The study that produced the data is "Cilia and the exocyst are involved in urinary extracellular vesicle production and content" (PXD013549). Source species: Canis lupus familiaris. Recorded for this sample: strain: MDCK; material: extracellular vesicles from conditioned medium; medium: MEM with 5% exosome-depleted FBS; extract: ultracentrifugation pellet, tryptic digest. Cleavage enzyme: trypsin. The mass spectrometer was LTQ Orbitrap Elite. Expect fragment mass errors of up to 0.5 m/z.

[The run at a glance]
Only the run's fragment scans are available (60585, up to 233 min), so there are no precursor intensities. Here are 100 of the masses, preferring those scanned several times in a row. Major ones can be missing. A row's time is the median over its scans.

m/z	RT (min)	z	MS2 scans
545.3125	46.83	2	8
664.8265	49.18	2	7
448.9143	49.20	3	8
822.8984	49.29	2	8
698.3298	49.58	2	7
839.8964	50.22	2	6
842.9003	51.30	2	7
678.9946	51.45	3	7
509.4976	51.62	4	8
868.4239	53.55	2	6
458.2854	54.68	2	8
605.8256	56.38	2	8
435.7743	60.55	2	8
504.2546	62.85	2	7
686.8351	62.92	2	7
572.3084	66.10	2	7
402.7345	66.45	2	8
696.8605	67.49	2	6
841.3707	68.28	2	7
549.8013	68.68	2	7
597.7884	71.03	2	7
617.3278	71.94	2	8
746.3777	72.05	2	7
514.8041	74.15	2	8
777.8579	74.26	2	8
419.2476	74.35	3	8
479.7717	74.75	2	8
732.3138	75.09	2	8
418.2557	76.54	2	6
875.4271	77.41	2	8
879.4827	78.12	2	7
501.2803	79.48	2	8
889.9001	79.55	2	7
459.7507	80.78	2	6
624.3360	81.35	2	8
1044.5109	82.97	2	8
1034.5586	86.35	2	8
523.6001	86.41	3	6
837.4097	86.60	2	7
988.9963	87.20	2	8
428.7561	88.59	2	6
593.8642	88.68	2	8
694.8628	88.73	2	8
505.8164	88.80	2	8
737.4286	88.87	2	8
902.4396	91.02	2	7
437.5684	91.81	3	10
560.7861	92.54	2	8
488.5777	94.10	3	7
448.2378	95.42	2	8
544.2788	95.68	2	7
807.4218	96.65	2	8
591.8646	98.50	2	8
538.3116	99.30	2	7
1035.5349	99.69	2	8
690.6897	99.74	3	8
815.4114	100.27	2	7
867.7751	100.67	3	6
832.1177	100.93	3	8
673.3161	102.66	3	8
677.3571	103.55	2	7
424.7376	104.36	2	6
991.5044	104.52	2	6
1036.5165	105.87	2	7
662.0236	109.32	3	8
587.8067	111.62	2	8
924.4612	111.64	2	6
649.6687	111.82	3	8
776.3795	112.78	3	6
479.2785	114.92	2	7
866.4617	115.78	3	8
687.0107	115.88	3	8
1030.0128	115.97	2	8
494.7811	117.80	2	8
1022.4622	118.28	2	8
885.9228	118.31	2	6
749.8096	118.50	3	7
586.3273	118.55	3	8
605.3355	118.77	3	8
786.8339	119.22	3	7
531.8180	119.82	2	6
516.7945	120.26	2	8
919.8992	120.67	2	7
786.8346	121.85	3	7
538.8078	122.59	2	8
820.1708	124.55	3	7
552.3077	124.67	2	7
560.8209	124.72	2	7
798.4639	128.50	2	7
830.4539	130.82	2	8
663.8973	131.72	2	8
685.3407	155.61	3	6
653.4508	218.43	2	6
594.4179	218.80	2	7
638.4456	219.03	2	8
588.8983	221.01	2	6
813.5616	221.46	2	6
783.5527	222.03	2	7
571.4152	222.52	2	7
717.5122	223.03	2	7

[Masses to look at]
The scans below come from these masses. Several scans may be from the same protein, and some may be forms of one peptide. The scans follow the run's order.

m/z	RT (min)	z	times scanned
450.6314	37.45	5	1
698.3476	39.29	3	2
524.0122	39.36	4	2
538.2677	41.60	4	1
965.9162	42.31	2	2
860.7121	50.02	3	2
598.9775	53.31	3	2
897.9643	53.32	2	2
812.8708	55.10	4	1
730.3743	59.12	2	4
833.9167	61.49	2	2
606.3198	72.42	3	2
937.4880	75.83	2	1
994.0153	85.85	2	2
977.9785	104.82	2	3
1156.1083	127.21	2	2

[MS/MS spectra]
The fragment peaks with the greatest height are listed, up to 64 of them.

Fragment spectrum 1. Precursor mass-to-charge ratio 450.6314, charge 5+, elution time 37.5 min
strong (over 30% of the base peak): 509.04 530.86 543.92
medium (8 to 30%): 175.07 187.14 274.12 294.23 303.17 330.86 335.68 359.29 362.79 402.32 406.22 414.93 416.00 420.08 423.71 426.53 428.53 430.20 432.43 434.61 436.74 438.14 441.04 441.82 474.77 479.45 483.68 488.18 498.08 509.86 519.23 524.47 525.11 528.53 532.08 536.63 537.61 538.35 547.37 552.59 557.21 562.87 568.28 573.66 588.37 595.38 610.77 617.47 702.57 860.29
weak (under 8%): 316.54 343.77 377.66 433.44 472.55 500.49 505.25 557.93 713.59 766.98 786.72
Proposed peptides:
- HRPGVLGGENEKEEGEEVKR: 99%
Protein: 1-phosphatidylinositol 4,5-bisphosphate phosphodiesterase (PLCB3, A0A8C0MXB8)
Peak annotations: 175.07 is y1 | 294.23 is b2 | 303.17 is y2 | 330.86 is b6++ or y5++ | 359.29 is b7++ or y6++ | 402.32 is y3 | 430.20 is b4-H2O | 500.49 is b10-H2O++ | 509.04 is b10++ | 530.86 is y14+++ or b15+++ | 547.37 is b5 | 702.57 is b13++ | 860.29 is b16++

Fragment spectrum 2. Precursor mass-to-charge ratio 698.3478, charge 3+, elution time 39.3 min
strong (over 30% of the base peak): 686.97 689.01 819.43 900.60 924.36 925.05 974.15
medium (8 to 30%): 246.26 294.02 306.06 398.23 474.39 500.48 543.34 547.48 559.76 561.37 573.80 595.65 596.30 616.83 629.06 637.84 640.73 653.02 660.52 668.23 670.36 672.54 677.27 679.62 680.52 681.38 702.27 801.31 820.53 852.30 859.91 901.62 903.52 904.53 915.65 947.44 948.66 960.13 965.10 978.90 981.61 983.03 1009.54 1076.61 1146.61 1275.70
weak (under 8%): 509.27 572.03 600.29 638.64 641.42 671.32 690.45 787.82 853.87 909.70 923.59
Relative to scan 1, the neutral mass is about 156.10 Da lighter. Shared peaks include scan 1's b2, b5, b10++, b13++ and b16++. Moved by the same mass: scan 1's y3 to 246.26 (y2 here).
Proposed peptides:
- HRPGVLGGENEKEEGEEVK: 99%
Protein: 1-phosphatidylinositol 4,5-bisphosphate phosphodiesterase (PLCB3, A0A8C0MXB8)
Peak annotations: 246.26 is y2 | 294.02 is b2 | 474.39 is y8++ | 500.48 is b10-H2O++ | 509.27 is b10++ | 543.34 is y5-H2O or y15-H2O+++ | 547.48 is b5 | 561.37 is y5 | 573.80 is b11++ or b16+++ | 595.65 is y10++ | 616.83 is b17+++ | 629.06 is b12-H2O++ | 637.84 is b12++ | 660.52 is y11++ or b6 | 689.01 is y12++ | 690.45 is y6 | 702.27 is b13++ | 801.31 is y7-H2O | 819.43 is y7 | 820.53 is y7 M+1 | 852.30 is y16++ | 859.91 is b16++ | 900.60 is y17++ | 903.52 is b9 | 904.53 is b9 M+1 | 915.65 is b17-H2O++ | 924.36 is b17++ | 947.44 is y8 | 965.10 is b18-H2O++ | 974.15 is b18++ | 978.90 is y18++ | 1076.61 is y9 | 1146.61 is b11

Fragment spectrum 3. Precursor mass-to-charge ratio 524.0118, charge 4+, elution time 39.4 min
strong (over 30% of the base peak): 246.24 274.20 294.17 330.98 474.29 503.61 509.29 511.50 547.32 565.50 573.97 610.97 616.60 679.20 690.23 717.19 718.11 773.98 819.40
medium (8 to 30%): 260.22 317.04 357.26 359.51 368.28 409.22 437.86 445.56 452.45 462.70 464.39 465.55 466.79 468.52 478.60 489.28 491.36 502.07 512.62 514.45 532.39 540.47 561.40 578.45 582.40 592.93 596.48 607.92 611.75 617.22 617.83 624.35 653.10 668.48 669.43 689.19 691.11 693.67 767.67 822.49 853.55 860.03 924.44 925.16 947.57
Same neutral mass as scan 2, in a different charge state and at about the same time. Recurring here: that scan's b16++, b17++, y2, y5, y6, y7, y8 and y8++.
Proposed peptides:
- HRPGVLGGENEKEEGEEVK: 99%
Protein: 1-phosphatidylinositol 4,5-bisphosphate phosphodiesterase (PLCB3, A0A8C0MXB8)
Peak annotations: 246.24 is y2 | 274.20 is b5++ | 294.17 is b2 | 330.98 is b6++ | 357.26 is y3-H2O | 359.51 is b7++ or y9+++ | 452.45 is b9++ | 474.29 is y8++ | 509.29 is b10++ | 547.32 is b5 | 561.40 is y5 | 573.97 is b11++ | 690.23 is y6 | 691.11 is y6 M+1 | 717.19 is y13++ or b7 | 773.98 is y14++ | 819.40 is y7 | 860.03 is b16++ | 924.44 is b17++ | 947.57 is y8

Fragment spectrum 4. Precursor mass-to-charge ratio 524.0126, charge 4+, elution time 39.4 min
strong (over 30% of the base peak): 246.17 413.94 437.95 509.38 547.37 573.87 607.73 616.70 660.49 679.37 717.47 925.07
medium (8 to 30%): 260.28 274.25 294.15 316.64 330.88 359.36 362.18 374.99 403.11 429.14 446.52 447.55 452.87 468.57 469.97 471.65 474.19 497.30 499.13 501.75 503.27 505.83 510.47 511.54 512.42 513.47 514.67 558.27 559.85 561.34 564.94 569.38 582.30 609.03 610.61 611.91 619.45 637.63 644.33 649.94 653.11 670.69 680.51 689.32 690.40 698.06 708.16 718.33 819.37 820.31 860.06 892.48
Same neutral mass as scan 2, at another charge and at about the same time. The peaks in common include scan 2's b5, b10++, b16++, b17+++, y2, y5, y6 and y7.
Proposed peptides:
- HRPGVLGGENEKEEGEEVK: 99%
Protein: 1-phosphatidylinositol 4,5-bisphosphate phosphodiesterase (PLCB3, A0A8C0MXB8)
Peak annotations: 246.17 is y2 | 274.25 is b5++ | 294.15 is b2 | 330.88 is b6++ | 359.36 is b7++ | 509.38 is b10++ | 547.37 is b5 | 561.34 is y5 | 573.87 is b11++ | 616.70 is b17+++ | 660.49 is y11++ or b6 | 690.40 is y6 | 717.47 is b7 or y13++ | 819.37 is y7 | 820.31 is y7 M+1 | 860.06 is b16++

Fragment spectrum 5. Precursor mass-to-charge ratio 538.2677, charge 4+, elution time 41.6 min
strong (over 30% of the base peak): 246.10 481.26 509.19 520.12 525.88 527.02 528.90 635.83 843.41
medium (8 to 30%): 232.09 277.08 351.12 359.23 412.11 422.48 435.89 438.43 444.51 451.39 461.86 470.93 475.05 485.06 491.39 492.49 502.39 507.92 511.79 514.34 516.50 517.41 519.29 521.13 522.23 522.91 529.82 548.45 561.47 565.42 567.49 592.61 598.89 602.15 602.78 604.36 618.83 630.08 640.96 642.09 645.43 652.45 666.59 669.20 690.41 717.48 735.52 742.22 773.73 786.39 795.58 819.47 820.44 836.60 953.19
Proposed peptides:
- H[Carbamidomethyl]RPGVLGGENEKEEGEEVK: 40%
- [Carbamidomethyl]-HRPGVLGGENEKEEGEEVK: 25%
- HRPGVLGGENE[Carbamidomethyl]KEEGEEVK: 5%
- HRPGVLGGENEK[Carbamidomethyl]EEGEEVK: 5%
The doubt is over which residue is modified.
Protein: 1-phosphatidylinositol 4,5-bisphosphate phosphodiesterase (PLCB3, A0A8C0MXB8), if the peptide is right
Peak annotations (best match): 246.10 is y2 | 351.12 is b2 | 359.23 is b6++ or b10+++ | 528.90 is b10-H2O++ | 561.47 is y5 | 604.36 is b5 | 635.83 is b17+++ | 666.59 is b12++ | 690.41 is y6 | 717.48 is b6 or y13++ | 795.58 is b14++ | 819.47 is y7 | 820.44 is y7 M+1 | 953.19 is b17++

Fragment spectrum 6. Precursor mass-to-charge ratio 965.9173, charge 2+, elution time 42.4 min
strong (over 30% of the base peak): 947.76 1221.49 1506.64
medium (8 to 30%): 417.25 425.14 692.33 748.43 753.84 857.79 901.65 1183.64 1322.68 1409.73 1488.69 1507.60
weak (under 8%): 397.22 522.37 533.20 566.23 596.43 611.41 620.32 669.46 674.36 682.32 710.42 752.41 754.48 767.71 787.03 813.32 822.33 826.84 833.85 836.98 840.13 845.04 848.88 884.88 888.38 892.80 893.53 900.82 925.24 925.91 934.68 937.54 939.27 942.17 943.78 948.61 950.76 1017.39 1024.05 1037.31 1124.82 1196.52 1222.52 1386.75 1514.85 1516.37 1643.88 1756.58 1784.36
Proposed peptides:
- SEAHPSTPSSSDESDLER: 99%
Protein: Vasodilator-stimulated phosphoprotein (VASP, P50551)
Peak annotations: 397.22 is a4 | 417.25 is y3 | 425.14 is b4 | 522.37 is b5 | 611.41 is y11++ | 682.32 is a7 | 692.33 is b7-H2O | 710.42 is b7 | 748.43 is y6 | 753.84 is y14++ | 857.79 is y16++ | 1183.64 is b12 | 1221.49 is y11 | 1222.52 is y11 M+1 | 1322.68 is y12 | 1409.73 is y13 | 1488.69 is y14-H2O | 1506.64 is y14 | 1507.60 is y14 M+1 | 1514.85 is b15 | 1643.88 is y15

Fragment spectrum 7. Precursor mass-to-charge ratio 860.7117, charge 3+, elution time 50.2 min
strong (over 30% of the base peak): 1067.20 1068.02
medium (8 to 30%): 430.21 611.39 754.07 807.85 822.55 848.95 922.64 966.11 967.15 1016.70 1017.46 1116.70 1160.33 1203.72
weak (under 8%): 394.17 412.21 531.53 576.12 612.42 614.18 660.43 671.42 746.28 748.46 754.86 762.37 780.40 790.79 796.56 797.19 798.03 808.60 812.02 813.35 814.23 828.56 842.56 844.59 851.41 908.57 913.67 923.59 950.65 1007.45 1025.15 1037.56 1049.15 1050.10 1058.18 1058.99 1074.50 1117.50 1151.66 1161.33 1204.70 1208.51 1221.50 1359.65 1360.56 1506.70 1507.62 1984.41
Relative to scan 6, this peptide measures about 649.29 Da heavier. The peaks in common include that scan's y6, y11, y11++, y14 and y14++. Shifted by that mass: that scan's b4 to 1074.50 (b11 here), b7 to 1359.65 (b14 here).
Proposed peptides:
- SSSSVTTSEAHPSTPSSSDESDLER: 99%
Protein: Vasodilator-stimulated phosphoprotein (VASP, P50551)
Peak annotations: 430.21 is b5-H2O | 611.39 is y11++ | 671.42 is b14-H2O++ | 748.46 is y6 | 754.07 is y14++ | 813.35 is y15-H2O++ | 822.55 is y15++ | 848.95 is y16-H2O++ | 922.64 is y17++ | 966.11 is y18++ | 1007.45 is y19-H2O++ | 1016.70 is y19++ | 1025.15 is b21++ | 1037.56 is y9 | 1067.20 is y20++ | 1074.50 is b11 | 1116.70 is y21++ | 1160.33 is y22++ | 1203.72 is y23++ or b24++ | 1221.50 is y11 | 1359.65 is b14 | 1506.70 is y14 | 1507.62 is y14 M+1

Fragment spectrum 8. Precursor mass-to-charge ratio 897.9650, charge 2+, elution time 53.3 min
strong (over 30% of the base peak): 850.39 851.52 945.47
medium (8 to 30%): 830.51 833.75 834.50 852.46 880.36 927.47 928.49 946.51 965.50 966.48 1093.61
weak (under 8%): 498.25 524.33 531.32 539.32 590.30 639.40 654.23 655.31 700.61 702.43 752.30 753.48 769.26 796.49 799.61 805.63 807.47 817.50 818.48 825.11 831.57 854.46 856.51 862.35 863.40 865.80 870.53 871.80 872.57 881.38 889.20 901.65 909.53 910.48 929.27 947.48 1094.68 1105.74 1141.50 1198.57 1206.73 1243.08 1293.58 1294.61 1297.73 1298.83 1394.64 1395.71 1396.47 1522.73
Proposed peptides:
- KGSQTSLKDPVGVYC[Carbamidomethyl]R: 99%
Protein: Kinesin-like protein (KIF23, A0A8C0SFC3)
Peak annotations: 498.25 is y3 | 654.23 is y5 | 702.43 is b7 | 753.48 is y6 | 830.51 is b8 | 831.57 is b8 M+1 | 833.75 is y15++ | 850.39 is y7 | 851.52 is y7 M+1 | 927.47 is b9-H2O | 945.47 is b9 | 946.51 is b9 M+1 | 965.50 is y8 | 966.48 is y8 M+1 | 1093.61 is y9 | 1094.68 is y9 M+1 | 1141.50 is b11 | 1198.57 is b12 | 1206.73 is y10 | 1297.73 is b13 | 1298.83 is b13 M+1 | 1394.64 is y12 | 1395.71 is y12 M+1 | 1522.73 is y13

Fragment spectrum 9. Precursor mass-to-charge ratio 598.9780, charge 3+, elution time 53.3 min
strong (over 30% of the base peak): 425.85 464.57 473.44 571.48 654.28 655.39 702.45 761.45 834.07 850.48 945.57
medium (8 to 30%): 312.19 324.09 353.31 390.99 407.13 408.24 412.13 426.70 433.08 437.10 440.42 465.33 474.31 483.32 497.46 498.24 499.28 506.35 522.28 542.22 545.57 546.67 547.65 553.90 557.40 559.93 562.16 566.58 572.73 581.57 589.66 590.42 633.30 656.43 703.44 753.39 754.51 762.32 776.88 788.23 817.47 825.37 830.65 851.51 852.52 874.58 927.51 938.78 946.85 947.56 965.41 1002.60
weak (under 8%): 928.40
Same neutral mass as scan 8, at another charge and at about the same time. The peaks in common include scan 8's b7, b9, y3, y5, y6, y7, y8 and y15++.
Proposed peptides:
- KGSQTSLKDPVGVYC[Carbamidomethyl]R: 99%
Protein: Kinesin-like protein (KIF23, A0A8C0SFC3)
Peak annotations: 425.85 is y7++ | 473.44 is b9++ | 483.32 is y8++ | 498.24 is y3 | 571.48 is b11++ | 654.28 is y5 | 655.39 is y5 M+1 | 702.45 is b7 | 703.44 is b7 M+1 | 753.39 is y6 | 754.51 is y6 M+1 | 834.07 is y15++ | 850.48 is y7 | 851.51 is y7 M+1 | 927.51 is b9-H2O | 928.40 is b9-H2O M+1 | 945.57 is b9 | 965.41 is y8

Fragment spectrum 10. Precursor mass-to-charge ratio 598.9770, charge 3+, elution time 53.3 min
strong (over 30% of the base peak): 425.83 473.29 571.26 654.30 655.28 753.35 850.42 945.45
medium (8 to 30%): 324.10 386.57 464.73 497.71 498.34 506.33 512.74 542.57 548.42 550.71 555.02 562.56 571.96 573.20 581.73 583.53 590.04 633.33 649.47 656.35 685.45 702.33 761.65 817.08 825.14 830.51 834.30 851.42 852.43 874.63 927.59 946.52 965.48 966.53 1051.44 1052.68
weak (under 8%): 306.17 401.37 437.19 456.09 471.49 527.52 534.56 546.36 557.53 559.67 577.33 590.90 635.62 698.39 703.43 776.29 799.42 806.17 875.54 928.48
The same precursor as scan 9 and at about the same time. The peaks in common include scan 9's b9, b9++, y3, y5, y6, y7, y7++ and y8.
Proposed peptides:
- KGSQTSLKDPVGVYC[Carbamidomethyl]R: 99%
Protein: Kinesin-like protein (KIF23, A0A8C0SFC3)
Peak annotations: 425.83 is y7++ | 473.29 is b9++ | 498.34 is y3 | 512.74 is b10-H2O++ | 571.26 is b11++ or b6-H2O | 649.47 is b13++ | 654.30 is y5 | 655.28 is y5 M+1 | 702.33 is b7 | 703.43 is b7 M+1 | 753.35 is y6 | 830.51 is b8 | 850.42 is y7 | 851.42 is y7 M+1 | 945.45 is b9 | 946.52 is b9 M+1 | 965.48 is y8 | 966.53 is y8 M+1

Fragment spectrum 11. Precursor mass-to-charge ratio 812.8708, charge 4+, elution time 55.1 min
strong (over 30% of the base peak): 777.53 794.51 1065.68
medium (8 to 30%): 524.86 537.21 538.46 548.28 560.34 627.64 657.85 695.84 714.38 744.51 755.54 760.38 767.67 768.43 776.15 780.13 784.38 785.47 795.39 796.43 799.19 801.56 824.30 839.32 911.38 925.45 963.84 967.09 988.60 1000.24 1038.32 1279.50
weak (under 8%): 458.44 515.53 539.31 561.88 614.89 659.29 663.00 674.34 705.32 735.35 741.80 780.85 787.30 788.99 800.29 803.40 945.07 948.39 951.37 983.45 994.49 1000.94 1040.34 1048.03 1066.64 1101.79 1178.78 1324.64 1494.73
Proposed peptides:
- HLVAC[Carbamidomethyl]ASN[Deamidated]GHAPGSSGHLSGADSESQEENTKL: 85%
Protein: 1-phosphatidylinositol 4,5-bisphosphate phosphodiesterase (PLCB3, A0A8C0MXB8)
Peak annotations: 524.86 is b10++ | 548.28 is b17+++ | 560.34 is b11++ | 695.84 is b22+++ | 767.67 is b24+++ | 780.13 is y23+++ | 799.19 is y24+++ | 911.38 is b9 | 925.45 is b28+++ | 945.07 is y18++ | 948.39 is y8 | 967.09 is y29+++ | 988.60 is y19++ | 1000.24 is y30+++ | 1065.68 is y21++ | 1279.50 is y11 | 1494.73 is y14

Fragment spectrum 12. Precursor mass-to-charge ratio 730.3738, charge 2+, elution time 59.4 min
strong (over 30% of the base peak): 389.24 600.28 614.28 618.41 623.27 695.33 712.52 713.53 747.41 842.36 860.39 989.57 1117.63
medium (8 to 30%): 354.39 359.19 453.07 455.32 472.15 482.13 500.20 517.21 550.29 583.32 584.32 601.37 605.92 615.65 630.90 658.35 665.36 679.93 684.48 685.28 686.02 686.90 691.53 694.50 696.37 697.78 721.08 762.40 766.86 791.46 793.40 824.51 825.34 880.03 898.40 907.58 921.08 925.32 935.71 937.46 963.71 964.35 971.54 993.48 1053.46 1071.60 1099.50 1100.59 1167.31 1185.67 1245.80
Proposed peptides:
- TLQQELETQNQK: 99%
Protein: Kinesin-like protein (KIF23, A0A8C0SFC3)
Peak annotations: 389.24 is y3 | 517.21 is y4 | 583.32 is b5-NH3 | 600.28 is b5 | 618.41 is y5 | 623.27 is y10++ | 679.93 is y11++ | 695.33 is b6-H2O | 747.41 is y6 | 824.51 is b7-H2O | 825.34 is b7-H2O M+1 | 842.36 is b7 | 860.39 is y7 | 971.54 is y8-H2O | 989.57 is y8 | 1071.60 is b9 | 1117.63 is y9 | 1185.67 is b10 | 1245.80 is y10

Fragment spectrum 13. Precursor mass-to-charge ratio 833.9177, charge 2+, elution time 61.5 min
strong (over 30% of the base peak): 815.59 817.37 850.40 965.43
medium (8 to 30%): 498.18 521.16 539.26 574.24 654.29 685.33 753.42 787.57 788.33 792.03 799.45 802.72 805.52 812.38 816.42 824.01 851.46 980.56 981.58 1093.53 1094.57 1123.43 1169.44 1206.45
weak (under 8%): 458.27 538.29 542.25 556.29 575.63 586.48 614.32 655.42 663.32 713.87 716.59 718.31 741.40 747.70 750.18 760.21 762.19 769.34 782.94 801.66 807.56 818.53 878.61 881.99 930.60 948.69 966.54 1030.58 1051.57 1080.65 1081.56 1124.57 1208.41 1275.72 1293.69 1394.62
Relative to scan 10, the neutral mass is about 128.09 Da lighter. Recurring here: that scan's y3, y5, y6, y7 and y8. Moved by the same mass: that scan's b7 to 574.24 (b6 here), b9 to 817.37 (b8 here).
Proposed peptides:
- GSQTSLKDPVGVYC[Carbamidomethyl]R: 99%
Protein: Kinesin-like protein (KIF23, A0A8C0SFC3)
Peak annotations: 498.18 is y3 | 556.29 is b6-H2O | 574.24 is b6 | 654.29 is y5 | 655.42 is y5 M+1 | 685.33 is b7-NH3 | 753.42 is y6 | 799.45 is b8-H2O | 805.52 is y14++ | 817.37 is b8 | 818.53 is b8 M+1 | 850.40 is y7 | 851.46 is y7 M+1 | 965.43 is y8 | 966.54 is y8 M+1 | 1093.53 is y9 | 1094.57 is y9 M+1 | 1275.72 is y11-H2O | 1293.69 is y11 | 1394.62 is y12

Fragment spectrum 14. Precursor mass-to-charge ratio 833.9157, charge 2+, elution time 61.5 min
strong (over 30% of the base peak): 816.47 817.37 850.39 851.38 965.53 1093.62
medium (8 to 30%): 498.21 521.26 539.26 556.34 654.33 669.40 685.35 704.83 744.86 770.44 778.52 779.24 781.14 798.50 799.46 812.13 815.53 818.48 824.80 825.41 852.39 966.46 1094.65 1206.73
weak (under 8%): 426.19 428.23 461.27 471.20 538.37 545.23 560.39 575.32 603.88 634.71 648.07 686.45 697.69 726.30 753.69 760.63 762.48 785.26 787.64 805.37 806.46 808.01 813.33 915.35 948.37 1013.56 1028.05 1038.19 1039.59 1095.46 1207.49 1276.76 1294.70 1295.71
The same precursor as scan 13 and at about the same time. Shared peaks include that scan's b8, y3, y5, y7, y8 and y9.
Proposed peptides:
- GSQTSLKDPVGVYC[Carbamidomethyl]R: 99%
Protein: Kinesin-like protein (KIF23, A0A8C0SFC3)
Peak annotations: 461.27 is b5 | 498.21 is y3 | 556.34 is b6-H2O | 603.88 is y10++ | 654.33 is y5 | 685.35 is b7-NH3 | 799.46 is b8-H2O | 817.37 is b8 | 818.48 is b8 M+1 | 824.80 is prec-H2O++ | 850.39 is y7 | 851.38 is y7 M+1 | 948.37 is y8-NH3 | 965.53 is y8 | 966.46 is y8 M+1 | 1013.56 is b10 | 1093.62 is y9 | 1094.65 is y9 M+1 | 1206.73 is y10 | 1276.76 is y11-NH3

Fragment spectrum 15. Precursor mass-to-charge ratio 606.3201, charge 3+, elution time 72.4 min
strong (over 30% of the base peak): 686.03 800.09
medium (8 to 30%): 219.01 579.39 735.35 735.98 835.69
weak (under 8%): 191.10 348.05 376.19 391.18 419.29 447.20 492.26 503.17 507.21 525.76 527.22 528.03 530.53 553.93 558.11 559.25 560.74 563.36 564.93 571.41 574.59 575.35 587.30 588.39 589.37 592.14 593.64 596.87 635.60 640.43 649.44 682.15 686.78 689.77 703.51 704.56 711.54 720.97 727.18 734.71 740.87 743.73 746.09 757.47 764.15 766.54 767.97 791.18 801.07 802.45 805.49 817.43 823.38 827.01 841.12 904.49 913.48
Proposed peptides:
- FAEVTQEVEVARPVDK: 99%
Protein: Kinesin-like protein (KIF23, A0A8C0SFC3)
Peak annotations: 191.10 is a2 | 219.01 is b2 | 348.05 is b3 | 447.20 is b4 | 571.41 is y10++ | 686.03 is y12++ | 735.35 is y13++ | 800.09 is y14++ | 835.69 is y15++ or b15++ | 904.49 is b8 | 913.48 is y8

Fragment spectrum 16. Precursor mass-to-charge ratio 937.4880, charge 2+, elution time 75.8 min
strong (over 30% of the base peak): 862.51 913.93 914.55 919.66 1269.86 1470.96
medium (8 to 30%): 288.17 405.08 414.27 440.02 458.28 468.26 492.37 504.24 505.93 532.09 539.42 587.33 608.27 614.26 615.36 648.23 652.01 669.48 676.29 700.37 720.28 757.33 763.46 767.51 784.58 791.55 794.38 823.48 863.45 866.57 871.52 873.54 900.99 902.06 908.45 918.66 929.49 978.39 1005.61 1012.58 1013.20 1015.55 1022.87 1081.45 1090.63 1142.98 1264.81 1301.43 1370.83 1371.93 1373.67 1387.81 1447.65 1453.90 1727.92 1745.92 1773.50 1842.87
Relative to scan 15, this peptide measures about 57.02 Da heavier. Recurring here: scan 15's y8. Shifted by that mass: that scan's b3 to 405.08, b4 to 504.24.
Proposed peptides:
- [Carbamidomethyl]-FAEVTQEVEVARPVDK: 55%
- FAE[Carbamidomethyl]VTQEVEVARPVDK: 10%
The doubt is over which residue is modified.
Protein: Kinesin-like protein (KIF23, A0A8C0SFC3), if the peptide is right
Peak annotations (best match): 405.08 is b3 | 458.28 is y4 | 504.24 is b4 | 587.33 is b5-H2O | 614.26 is y5 | 767.51 is y7-NH3 | 784.58 is y7 | 862.51 is b7 | 863.45 is b7 M+1 | 913.93 is y8 | 1012.58 is y9 | 1090.63 is b9 | 1269.86 is y11 | 1370.83 is y12 | 1727.92 is b15

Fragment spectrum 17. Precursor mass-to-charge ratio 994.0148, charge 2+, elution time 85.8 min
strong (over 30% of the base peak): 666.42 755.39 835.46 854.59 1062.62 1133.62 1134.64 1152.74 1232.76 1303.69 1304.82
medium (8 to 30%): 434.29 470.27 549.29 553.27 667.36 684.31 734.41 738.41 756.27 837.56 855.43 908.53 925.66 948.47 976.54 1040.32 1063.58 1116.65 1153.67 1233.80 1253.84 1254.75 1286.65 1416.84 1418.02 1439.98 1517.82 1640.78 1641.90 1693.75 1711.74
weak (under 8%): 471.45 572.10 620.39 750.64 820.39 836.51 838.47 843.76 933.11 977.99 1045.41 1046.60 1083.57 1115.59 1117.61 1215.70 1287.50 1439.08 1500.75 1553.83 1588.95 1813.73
Proposed peptides: no confident match

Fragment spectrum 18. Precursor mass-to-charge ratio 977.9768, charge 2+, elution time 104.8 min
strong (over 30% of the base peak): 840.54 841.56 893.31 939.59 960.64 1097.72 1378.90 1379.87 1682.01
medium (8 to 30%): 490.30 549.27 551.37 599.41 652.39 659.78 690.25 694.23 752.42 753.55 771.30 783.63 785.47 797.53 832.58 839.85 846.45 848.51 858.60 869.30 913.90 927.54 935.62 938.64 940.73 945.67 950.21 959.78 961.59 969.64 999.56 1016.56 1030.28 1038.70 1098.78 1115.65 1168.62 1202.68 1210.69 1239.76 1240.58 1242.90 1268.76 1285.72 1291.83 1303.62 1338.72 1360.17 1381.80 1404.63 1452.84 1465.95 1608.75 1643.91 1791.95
Proposed peptides:
- LC[Carbamidomethyl]SESPENVVSTTGFSIK: 99%
Protein: ADP-ribosylation factor-like protein 15 (A0A8C0QIM4)
Peak annotations: 490.30 is b4 | 549.27 is a5 | 551.37 is y5 | 652.39 is y6 | 690.25 is y13++ | 753.55 is y7 | 785.47 is b7-H2O | 840.54 is y8 | 841.56 is y8 M+1 | 939.59 is y9 | 940.73 is y9 M+1 | 999.56 is b9-NH3 | 1016.56 is b9 | 1038.70 is y10 | 1115.65 is b10 | 1202.68 is b11 | 1285.72 is b12-H2O | 1303.62 is b12 | 1378.90 is y13 | 1379.87 is y13 M+1 | 1404.63 is b13 | 1465.95 is y14 | 1608.75 is b15 | 1682.01 is y16 | 1791.95 is b17-NH3

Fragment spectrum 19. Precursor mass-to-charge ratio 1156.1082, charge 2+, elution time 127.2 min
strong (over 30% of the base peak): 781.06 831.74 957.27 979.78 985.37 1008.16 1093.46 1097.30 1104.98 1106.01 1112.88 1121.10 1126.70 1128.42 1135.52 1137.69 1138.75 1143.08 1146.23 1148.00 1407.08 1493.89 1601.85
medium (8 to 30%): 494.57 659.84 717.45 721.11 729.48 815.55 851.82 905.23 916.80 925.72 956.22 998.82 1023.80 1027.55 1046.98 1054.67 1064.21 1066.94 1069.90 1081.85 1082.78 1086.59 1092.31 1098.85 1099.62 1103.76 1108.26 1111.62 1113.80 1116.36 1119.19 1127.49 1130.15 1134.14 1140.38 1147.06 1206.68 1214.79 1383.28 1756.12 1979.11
Proposed peptides:
- ALLQEFDSTVLNKENYIQGK via the M+1 peak: 75%
Protein: Kinesin-like protein (KIF23, A0A8C0SFC3), if the peptide is right
Peak annotations: 851.82 is y7 | 979.78 is y8 | 1082.78 is b19++ | 1104.98 is b10 | 1146.23 is prec-H2O++ | 1206.68 is y10 | 1407.08 is y12 | 1493.89 is y13 | 1756.12 is y15 | 1979.11 is b17

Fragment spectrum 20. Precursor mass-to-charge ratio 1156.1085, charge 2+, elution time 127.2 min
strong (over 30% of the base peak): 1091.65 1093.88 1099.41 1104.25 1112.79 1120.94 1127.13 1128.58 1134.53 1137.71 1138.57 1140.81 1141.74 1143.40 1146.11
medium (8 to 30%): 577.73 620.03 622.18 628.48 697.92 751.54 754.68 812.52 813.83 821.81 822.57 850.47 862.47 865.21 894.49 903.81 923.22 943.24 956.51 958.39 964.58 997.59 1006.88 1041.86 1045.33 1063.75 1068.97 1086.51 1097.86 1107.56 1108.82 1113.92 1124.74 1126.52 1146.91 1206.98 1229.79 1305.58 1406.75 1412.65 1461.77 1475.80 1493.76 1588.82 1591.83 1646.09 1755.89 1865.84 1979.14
Proposed peptides:
- ALLQEFDSTVLNKENYIQGK via the M+1 peak: 99%
Protein: Kinesin-like protein (KIF23, A0A8C0SFC3)
Peak annotations: 943.24 is y16++ | 1063.75 is y18++ | 1086.51 is b10-H2O | 1146.11 is prec-H2O++ | 1305.58 is y11 | 1406.75 is y12 | 1475.80 is y13-H2O | 1493.76 is y13 | 1588.82 is b14 | 1591.83 is y14-NH3 | 1755.89 is y15 | 1865.84 is b16 | 1979.14 is b17

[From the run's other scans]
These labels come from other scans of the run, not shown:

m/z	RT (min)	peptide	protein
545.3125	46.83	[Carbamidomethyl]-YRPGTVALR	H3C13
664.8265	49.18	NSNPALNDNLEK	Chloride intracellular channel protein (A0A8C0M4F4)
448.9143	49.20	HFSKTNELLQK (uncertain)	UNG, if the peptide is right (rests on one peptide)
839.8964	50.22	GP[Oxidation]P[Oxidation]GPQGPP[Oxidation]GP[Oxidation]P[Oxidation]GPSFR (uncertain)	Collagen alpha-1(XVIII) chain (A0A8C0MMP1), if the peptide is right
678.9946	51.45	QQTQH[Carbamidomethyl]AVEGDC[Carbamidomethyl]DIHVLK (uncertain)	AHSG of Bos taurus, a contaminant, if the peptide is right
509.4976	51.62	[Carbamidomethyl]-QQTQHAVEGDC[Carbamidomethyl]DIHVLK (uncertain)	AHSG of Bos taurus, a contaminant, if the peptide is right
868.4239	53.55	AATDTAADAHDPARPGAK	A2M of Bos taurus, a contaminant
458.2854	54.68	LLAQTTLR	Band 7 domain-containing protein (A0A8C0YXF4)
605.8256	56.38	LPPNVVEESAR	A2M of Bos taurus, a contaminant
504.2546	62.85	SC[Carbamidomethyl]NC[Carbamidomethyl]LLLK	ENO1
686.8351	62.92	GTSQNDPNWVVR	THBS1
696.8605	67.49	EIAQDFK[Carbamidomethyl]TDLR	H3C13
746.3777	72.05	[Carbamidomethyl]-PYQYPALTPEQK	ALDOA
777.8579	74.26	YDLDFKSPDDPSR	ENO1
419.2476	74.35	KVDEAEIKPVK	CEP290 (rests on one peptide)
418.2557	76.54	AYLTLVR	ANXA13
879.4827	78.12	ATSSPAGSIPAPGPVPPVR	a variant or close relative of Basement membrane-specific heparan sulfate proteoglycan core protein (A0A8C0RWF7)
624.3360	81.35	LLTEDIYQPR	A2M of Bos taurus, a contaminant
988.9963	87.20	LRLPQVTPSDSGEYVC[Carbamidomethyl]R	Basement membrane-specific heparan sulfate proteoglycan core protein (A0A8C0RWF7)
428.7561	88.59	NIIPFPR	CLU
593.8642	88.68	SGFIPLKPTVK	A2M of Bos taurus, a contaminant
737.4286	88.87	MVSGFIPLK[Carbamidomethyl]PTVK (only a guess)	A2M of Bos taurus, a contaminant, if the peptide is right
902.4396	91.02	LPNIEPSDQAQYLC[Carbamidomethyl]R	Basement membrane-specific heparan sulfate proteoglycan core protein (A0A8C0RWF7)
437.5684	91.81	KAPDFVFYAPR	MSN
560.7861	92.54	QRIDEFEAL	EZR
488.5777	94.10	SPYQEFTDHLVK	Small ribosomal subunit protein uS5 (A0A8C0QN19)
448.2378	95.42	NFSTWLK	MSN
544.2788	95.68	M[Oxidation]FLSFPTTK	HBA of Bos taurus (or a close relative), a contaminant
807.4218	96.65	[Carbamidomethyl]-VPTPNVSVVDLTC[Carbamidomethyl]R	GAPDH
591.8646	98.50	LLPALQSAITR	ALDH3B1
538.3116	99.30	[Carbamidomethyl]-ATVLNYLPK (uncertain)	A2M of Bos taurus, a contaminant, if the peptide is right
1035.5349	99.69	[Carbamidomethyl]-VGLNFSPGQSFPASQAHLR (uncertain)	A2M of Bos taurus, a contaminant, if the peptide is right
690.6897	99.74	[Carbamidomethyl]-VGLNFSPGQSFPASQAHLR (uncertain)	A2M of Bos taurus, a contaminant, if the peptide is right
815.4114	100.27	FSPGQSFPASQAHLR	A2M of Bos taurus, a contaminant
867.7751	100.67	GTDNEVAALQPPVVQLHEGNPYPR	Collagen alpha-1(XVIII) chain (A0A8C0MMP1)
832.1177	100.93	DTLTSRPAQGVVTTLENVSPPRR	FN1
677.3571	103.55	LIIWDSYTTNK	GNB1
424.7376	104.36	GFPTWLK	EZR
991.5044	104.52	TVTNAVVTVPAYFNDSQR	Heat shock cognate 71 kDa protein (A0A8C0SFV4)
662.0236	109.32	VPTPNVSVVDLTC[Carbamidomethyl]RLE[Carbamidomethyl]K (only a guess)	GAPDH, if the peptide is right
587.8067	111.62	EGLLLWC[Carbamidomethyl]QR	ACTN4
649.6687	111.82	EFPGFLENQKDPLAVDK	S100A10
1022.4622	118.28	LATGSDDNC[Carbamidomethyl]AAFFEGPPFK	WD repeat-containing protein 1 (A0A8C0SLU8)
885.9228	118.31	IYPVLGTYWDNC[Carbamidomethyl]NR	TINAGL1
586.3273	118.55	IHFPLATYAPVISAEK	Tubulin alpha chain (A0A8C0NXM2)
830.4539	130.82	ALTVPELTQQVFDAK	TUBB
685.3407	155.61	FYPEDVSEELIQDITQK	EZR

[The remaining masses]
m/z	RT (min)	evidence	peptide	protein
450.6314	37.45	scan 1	HRPGVLGGENEKEEGEEVKR	PLCB3
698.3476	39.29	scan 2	HRPGVLGGENEKEEGEEVK	PLCB3
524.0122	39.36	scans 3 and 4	HRPGVLGGENEKEEGEEVK	PLCB3
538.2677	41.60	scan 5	H[Carbamidomethyl]RPGVLGGENEKEEGEEVK (only a guess)	PLCB3, if the peptide is right
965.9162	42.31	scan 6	SEAHPSTPSSSDESDLER	VASP
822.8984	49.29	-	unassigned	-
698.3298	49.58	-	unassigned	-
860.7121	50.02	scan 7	SSSSVTTSEAHPSTPSSSDESDLER	VASP
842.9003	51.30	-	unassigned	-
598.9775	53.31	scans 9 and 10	KGSQTSLKDPVGVYC[Carbamidomethyl]R	KIF23
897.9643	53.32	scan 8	KGSQTSLKDPVGVYC[Carbamidomethyl]R	KIF23
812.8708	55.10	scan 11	HLVAC[Carbamidomethyl]ASN[Deamidated]GHAPGSSGHLSGADSESQEENTKL	PLCB3
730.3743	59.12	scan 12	TLQQELETQNQK	KIF23
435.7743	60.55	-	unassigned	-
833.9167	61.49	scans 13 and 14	GSQTSLKDPVGVYC[Carbamidomethyl]R	KIF23
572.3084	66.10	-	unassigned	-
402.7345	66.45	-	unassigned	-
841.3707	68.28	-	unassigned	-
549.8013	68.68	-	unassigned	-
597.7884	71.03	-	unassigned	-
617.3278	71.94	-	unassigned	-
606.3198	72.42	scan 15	FAEVTQEVEVARPVDK	KIF23
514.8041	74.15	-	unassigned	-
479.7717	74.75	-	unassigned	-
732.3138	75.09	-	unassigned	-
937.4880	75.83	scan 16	[Carbamidomethyl]-FAEVTQEVEVARPVDK (uncertain)	KIF23, if the peptide is right
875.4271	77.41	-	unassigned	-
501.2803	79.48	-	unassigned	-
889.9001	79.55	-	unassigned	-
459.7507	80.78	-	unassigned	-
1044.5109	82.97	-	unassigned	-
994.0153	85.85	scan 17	unassigned	-
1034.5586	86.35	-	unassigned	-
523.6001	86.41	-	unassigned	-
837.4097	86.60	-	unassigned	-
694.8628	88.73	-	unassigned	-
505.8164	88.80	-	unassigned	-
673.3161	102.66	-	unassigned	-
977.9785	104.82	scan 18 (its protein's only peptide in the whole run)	LC[Carbamidomethyl]SESPENVVSTTGFSIK	ADP-ribosylation factor-like protein 15 (A0A8C0QIM4) (rests on one peptide)
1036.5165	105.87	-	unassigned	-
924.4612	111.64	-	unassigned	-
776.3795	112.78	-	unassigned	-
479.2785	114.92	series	likely an ethoxylated polymer, in a series 44.026 Da apart in neutral mass	-
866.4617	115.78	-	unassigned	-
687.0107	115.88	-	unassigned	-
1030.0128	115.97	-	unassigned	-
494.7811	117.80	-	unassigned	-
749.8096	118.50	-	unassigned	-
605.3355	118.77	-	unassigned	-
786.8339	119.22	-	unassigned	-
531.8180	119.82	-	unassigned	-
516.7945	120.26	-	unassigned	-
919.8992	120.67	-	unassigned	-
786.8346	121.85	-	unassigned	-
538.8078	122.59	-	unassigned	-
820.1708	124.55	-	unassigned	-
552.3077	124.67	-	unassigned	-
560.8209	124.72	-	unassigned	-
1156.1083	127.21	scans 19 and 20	ALLQEFDSTVLNKENYIQGK via the M+1 peak	KIF23
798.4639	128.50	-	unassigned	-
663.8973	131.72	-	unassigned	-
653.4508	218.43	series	likely an ethoxylated polymer, in a series 44.026 Da apart in neutral mass	-
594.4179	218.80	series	likely an ethoxylated polymer, in a series 44.026 Da apart in neutral mass	-
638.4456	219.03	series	likely an ethoxylated polymer, in a series 44.026 Da apart in neutral mass	-
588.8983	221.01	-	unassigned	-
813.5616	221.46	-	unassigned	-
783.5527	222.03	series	likely an ethoxylated polymer, in a series 44.026 Da apart in neutral mass	-
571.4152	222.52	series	likely an ethoxylated polymer, in a series 44.026 Da apart in neutral mass	-
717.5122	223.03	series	likely an ethoxylated polymer, in a series 44.026 Da apart in neutral mass	-

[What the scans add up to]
- Scans 1, 2, 3, 4 and 11: 3 peptides of 1-phosphatidylinositol 4,5-bisphosphate phosphodiesterase (PLCB3, A0A8C0MXB8). These scans cover residues 1007-1026 and 1199-1230 of its 1230 residues. Scan 5 may belong here too.
- Scans 6 and 7: 2 peptides of Vasodilator-stimulated phosphoprotein (VASP, P50551). These scans cover residues 326-350 of its 384 residues.
- Scans 8, 9, 10, 12, 13, 14, 15 and 20: 5 peptides of Kinesin-like protein (KIF23, A0A8C0SFC3). These scans cover residues 16-31, 443-458, 539-558 and 603-614 of its 865 residues. Scans 16 and 19 may belong here too.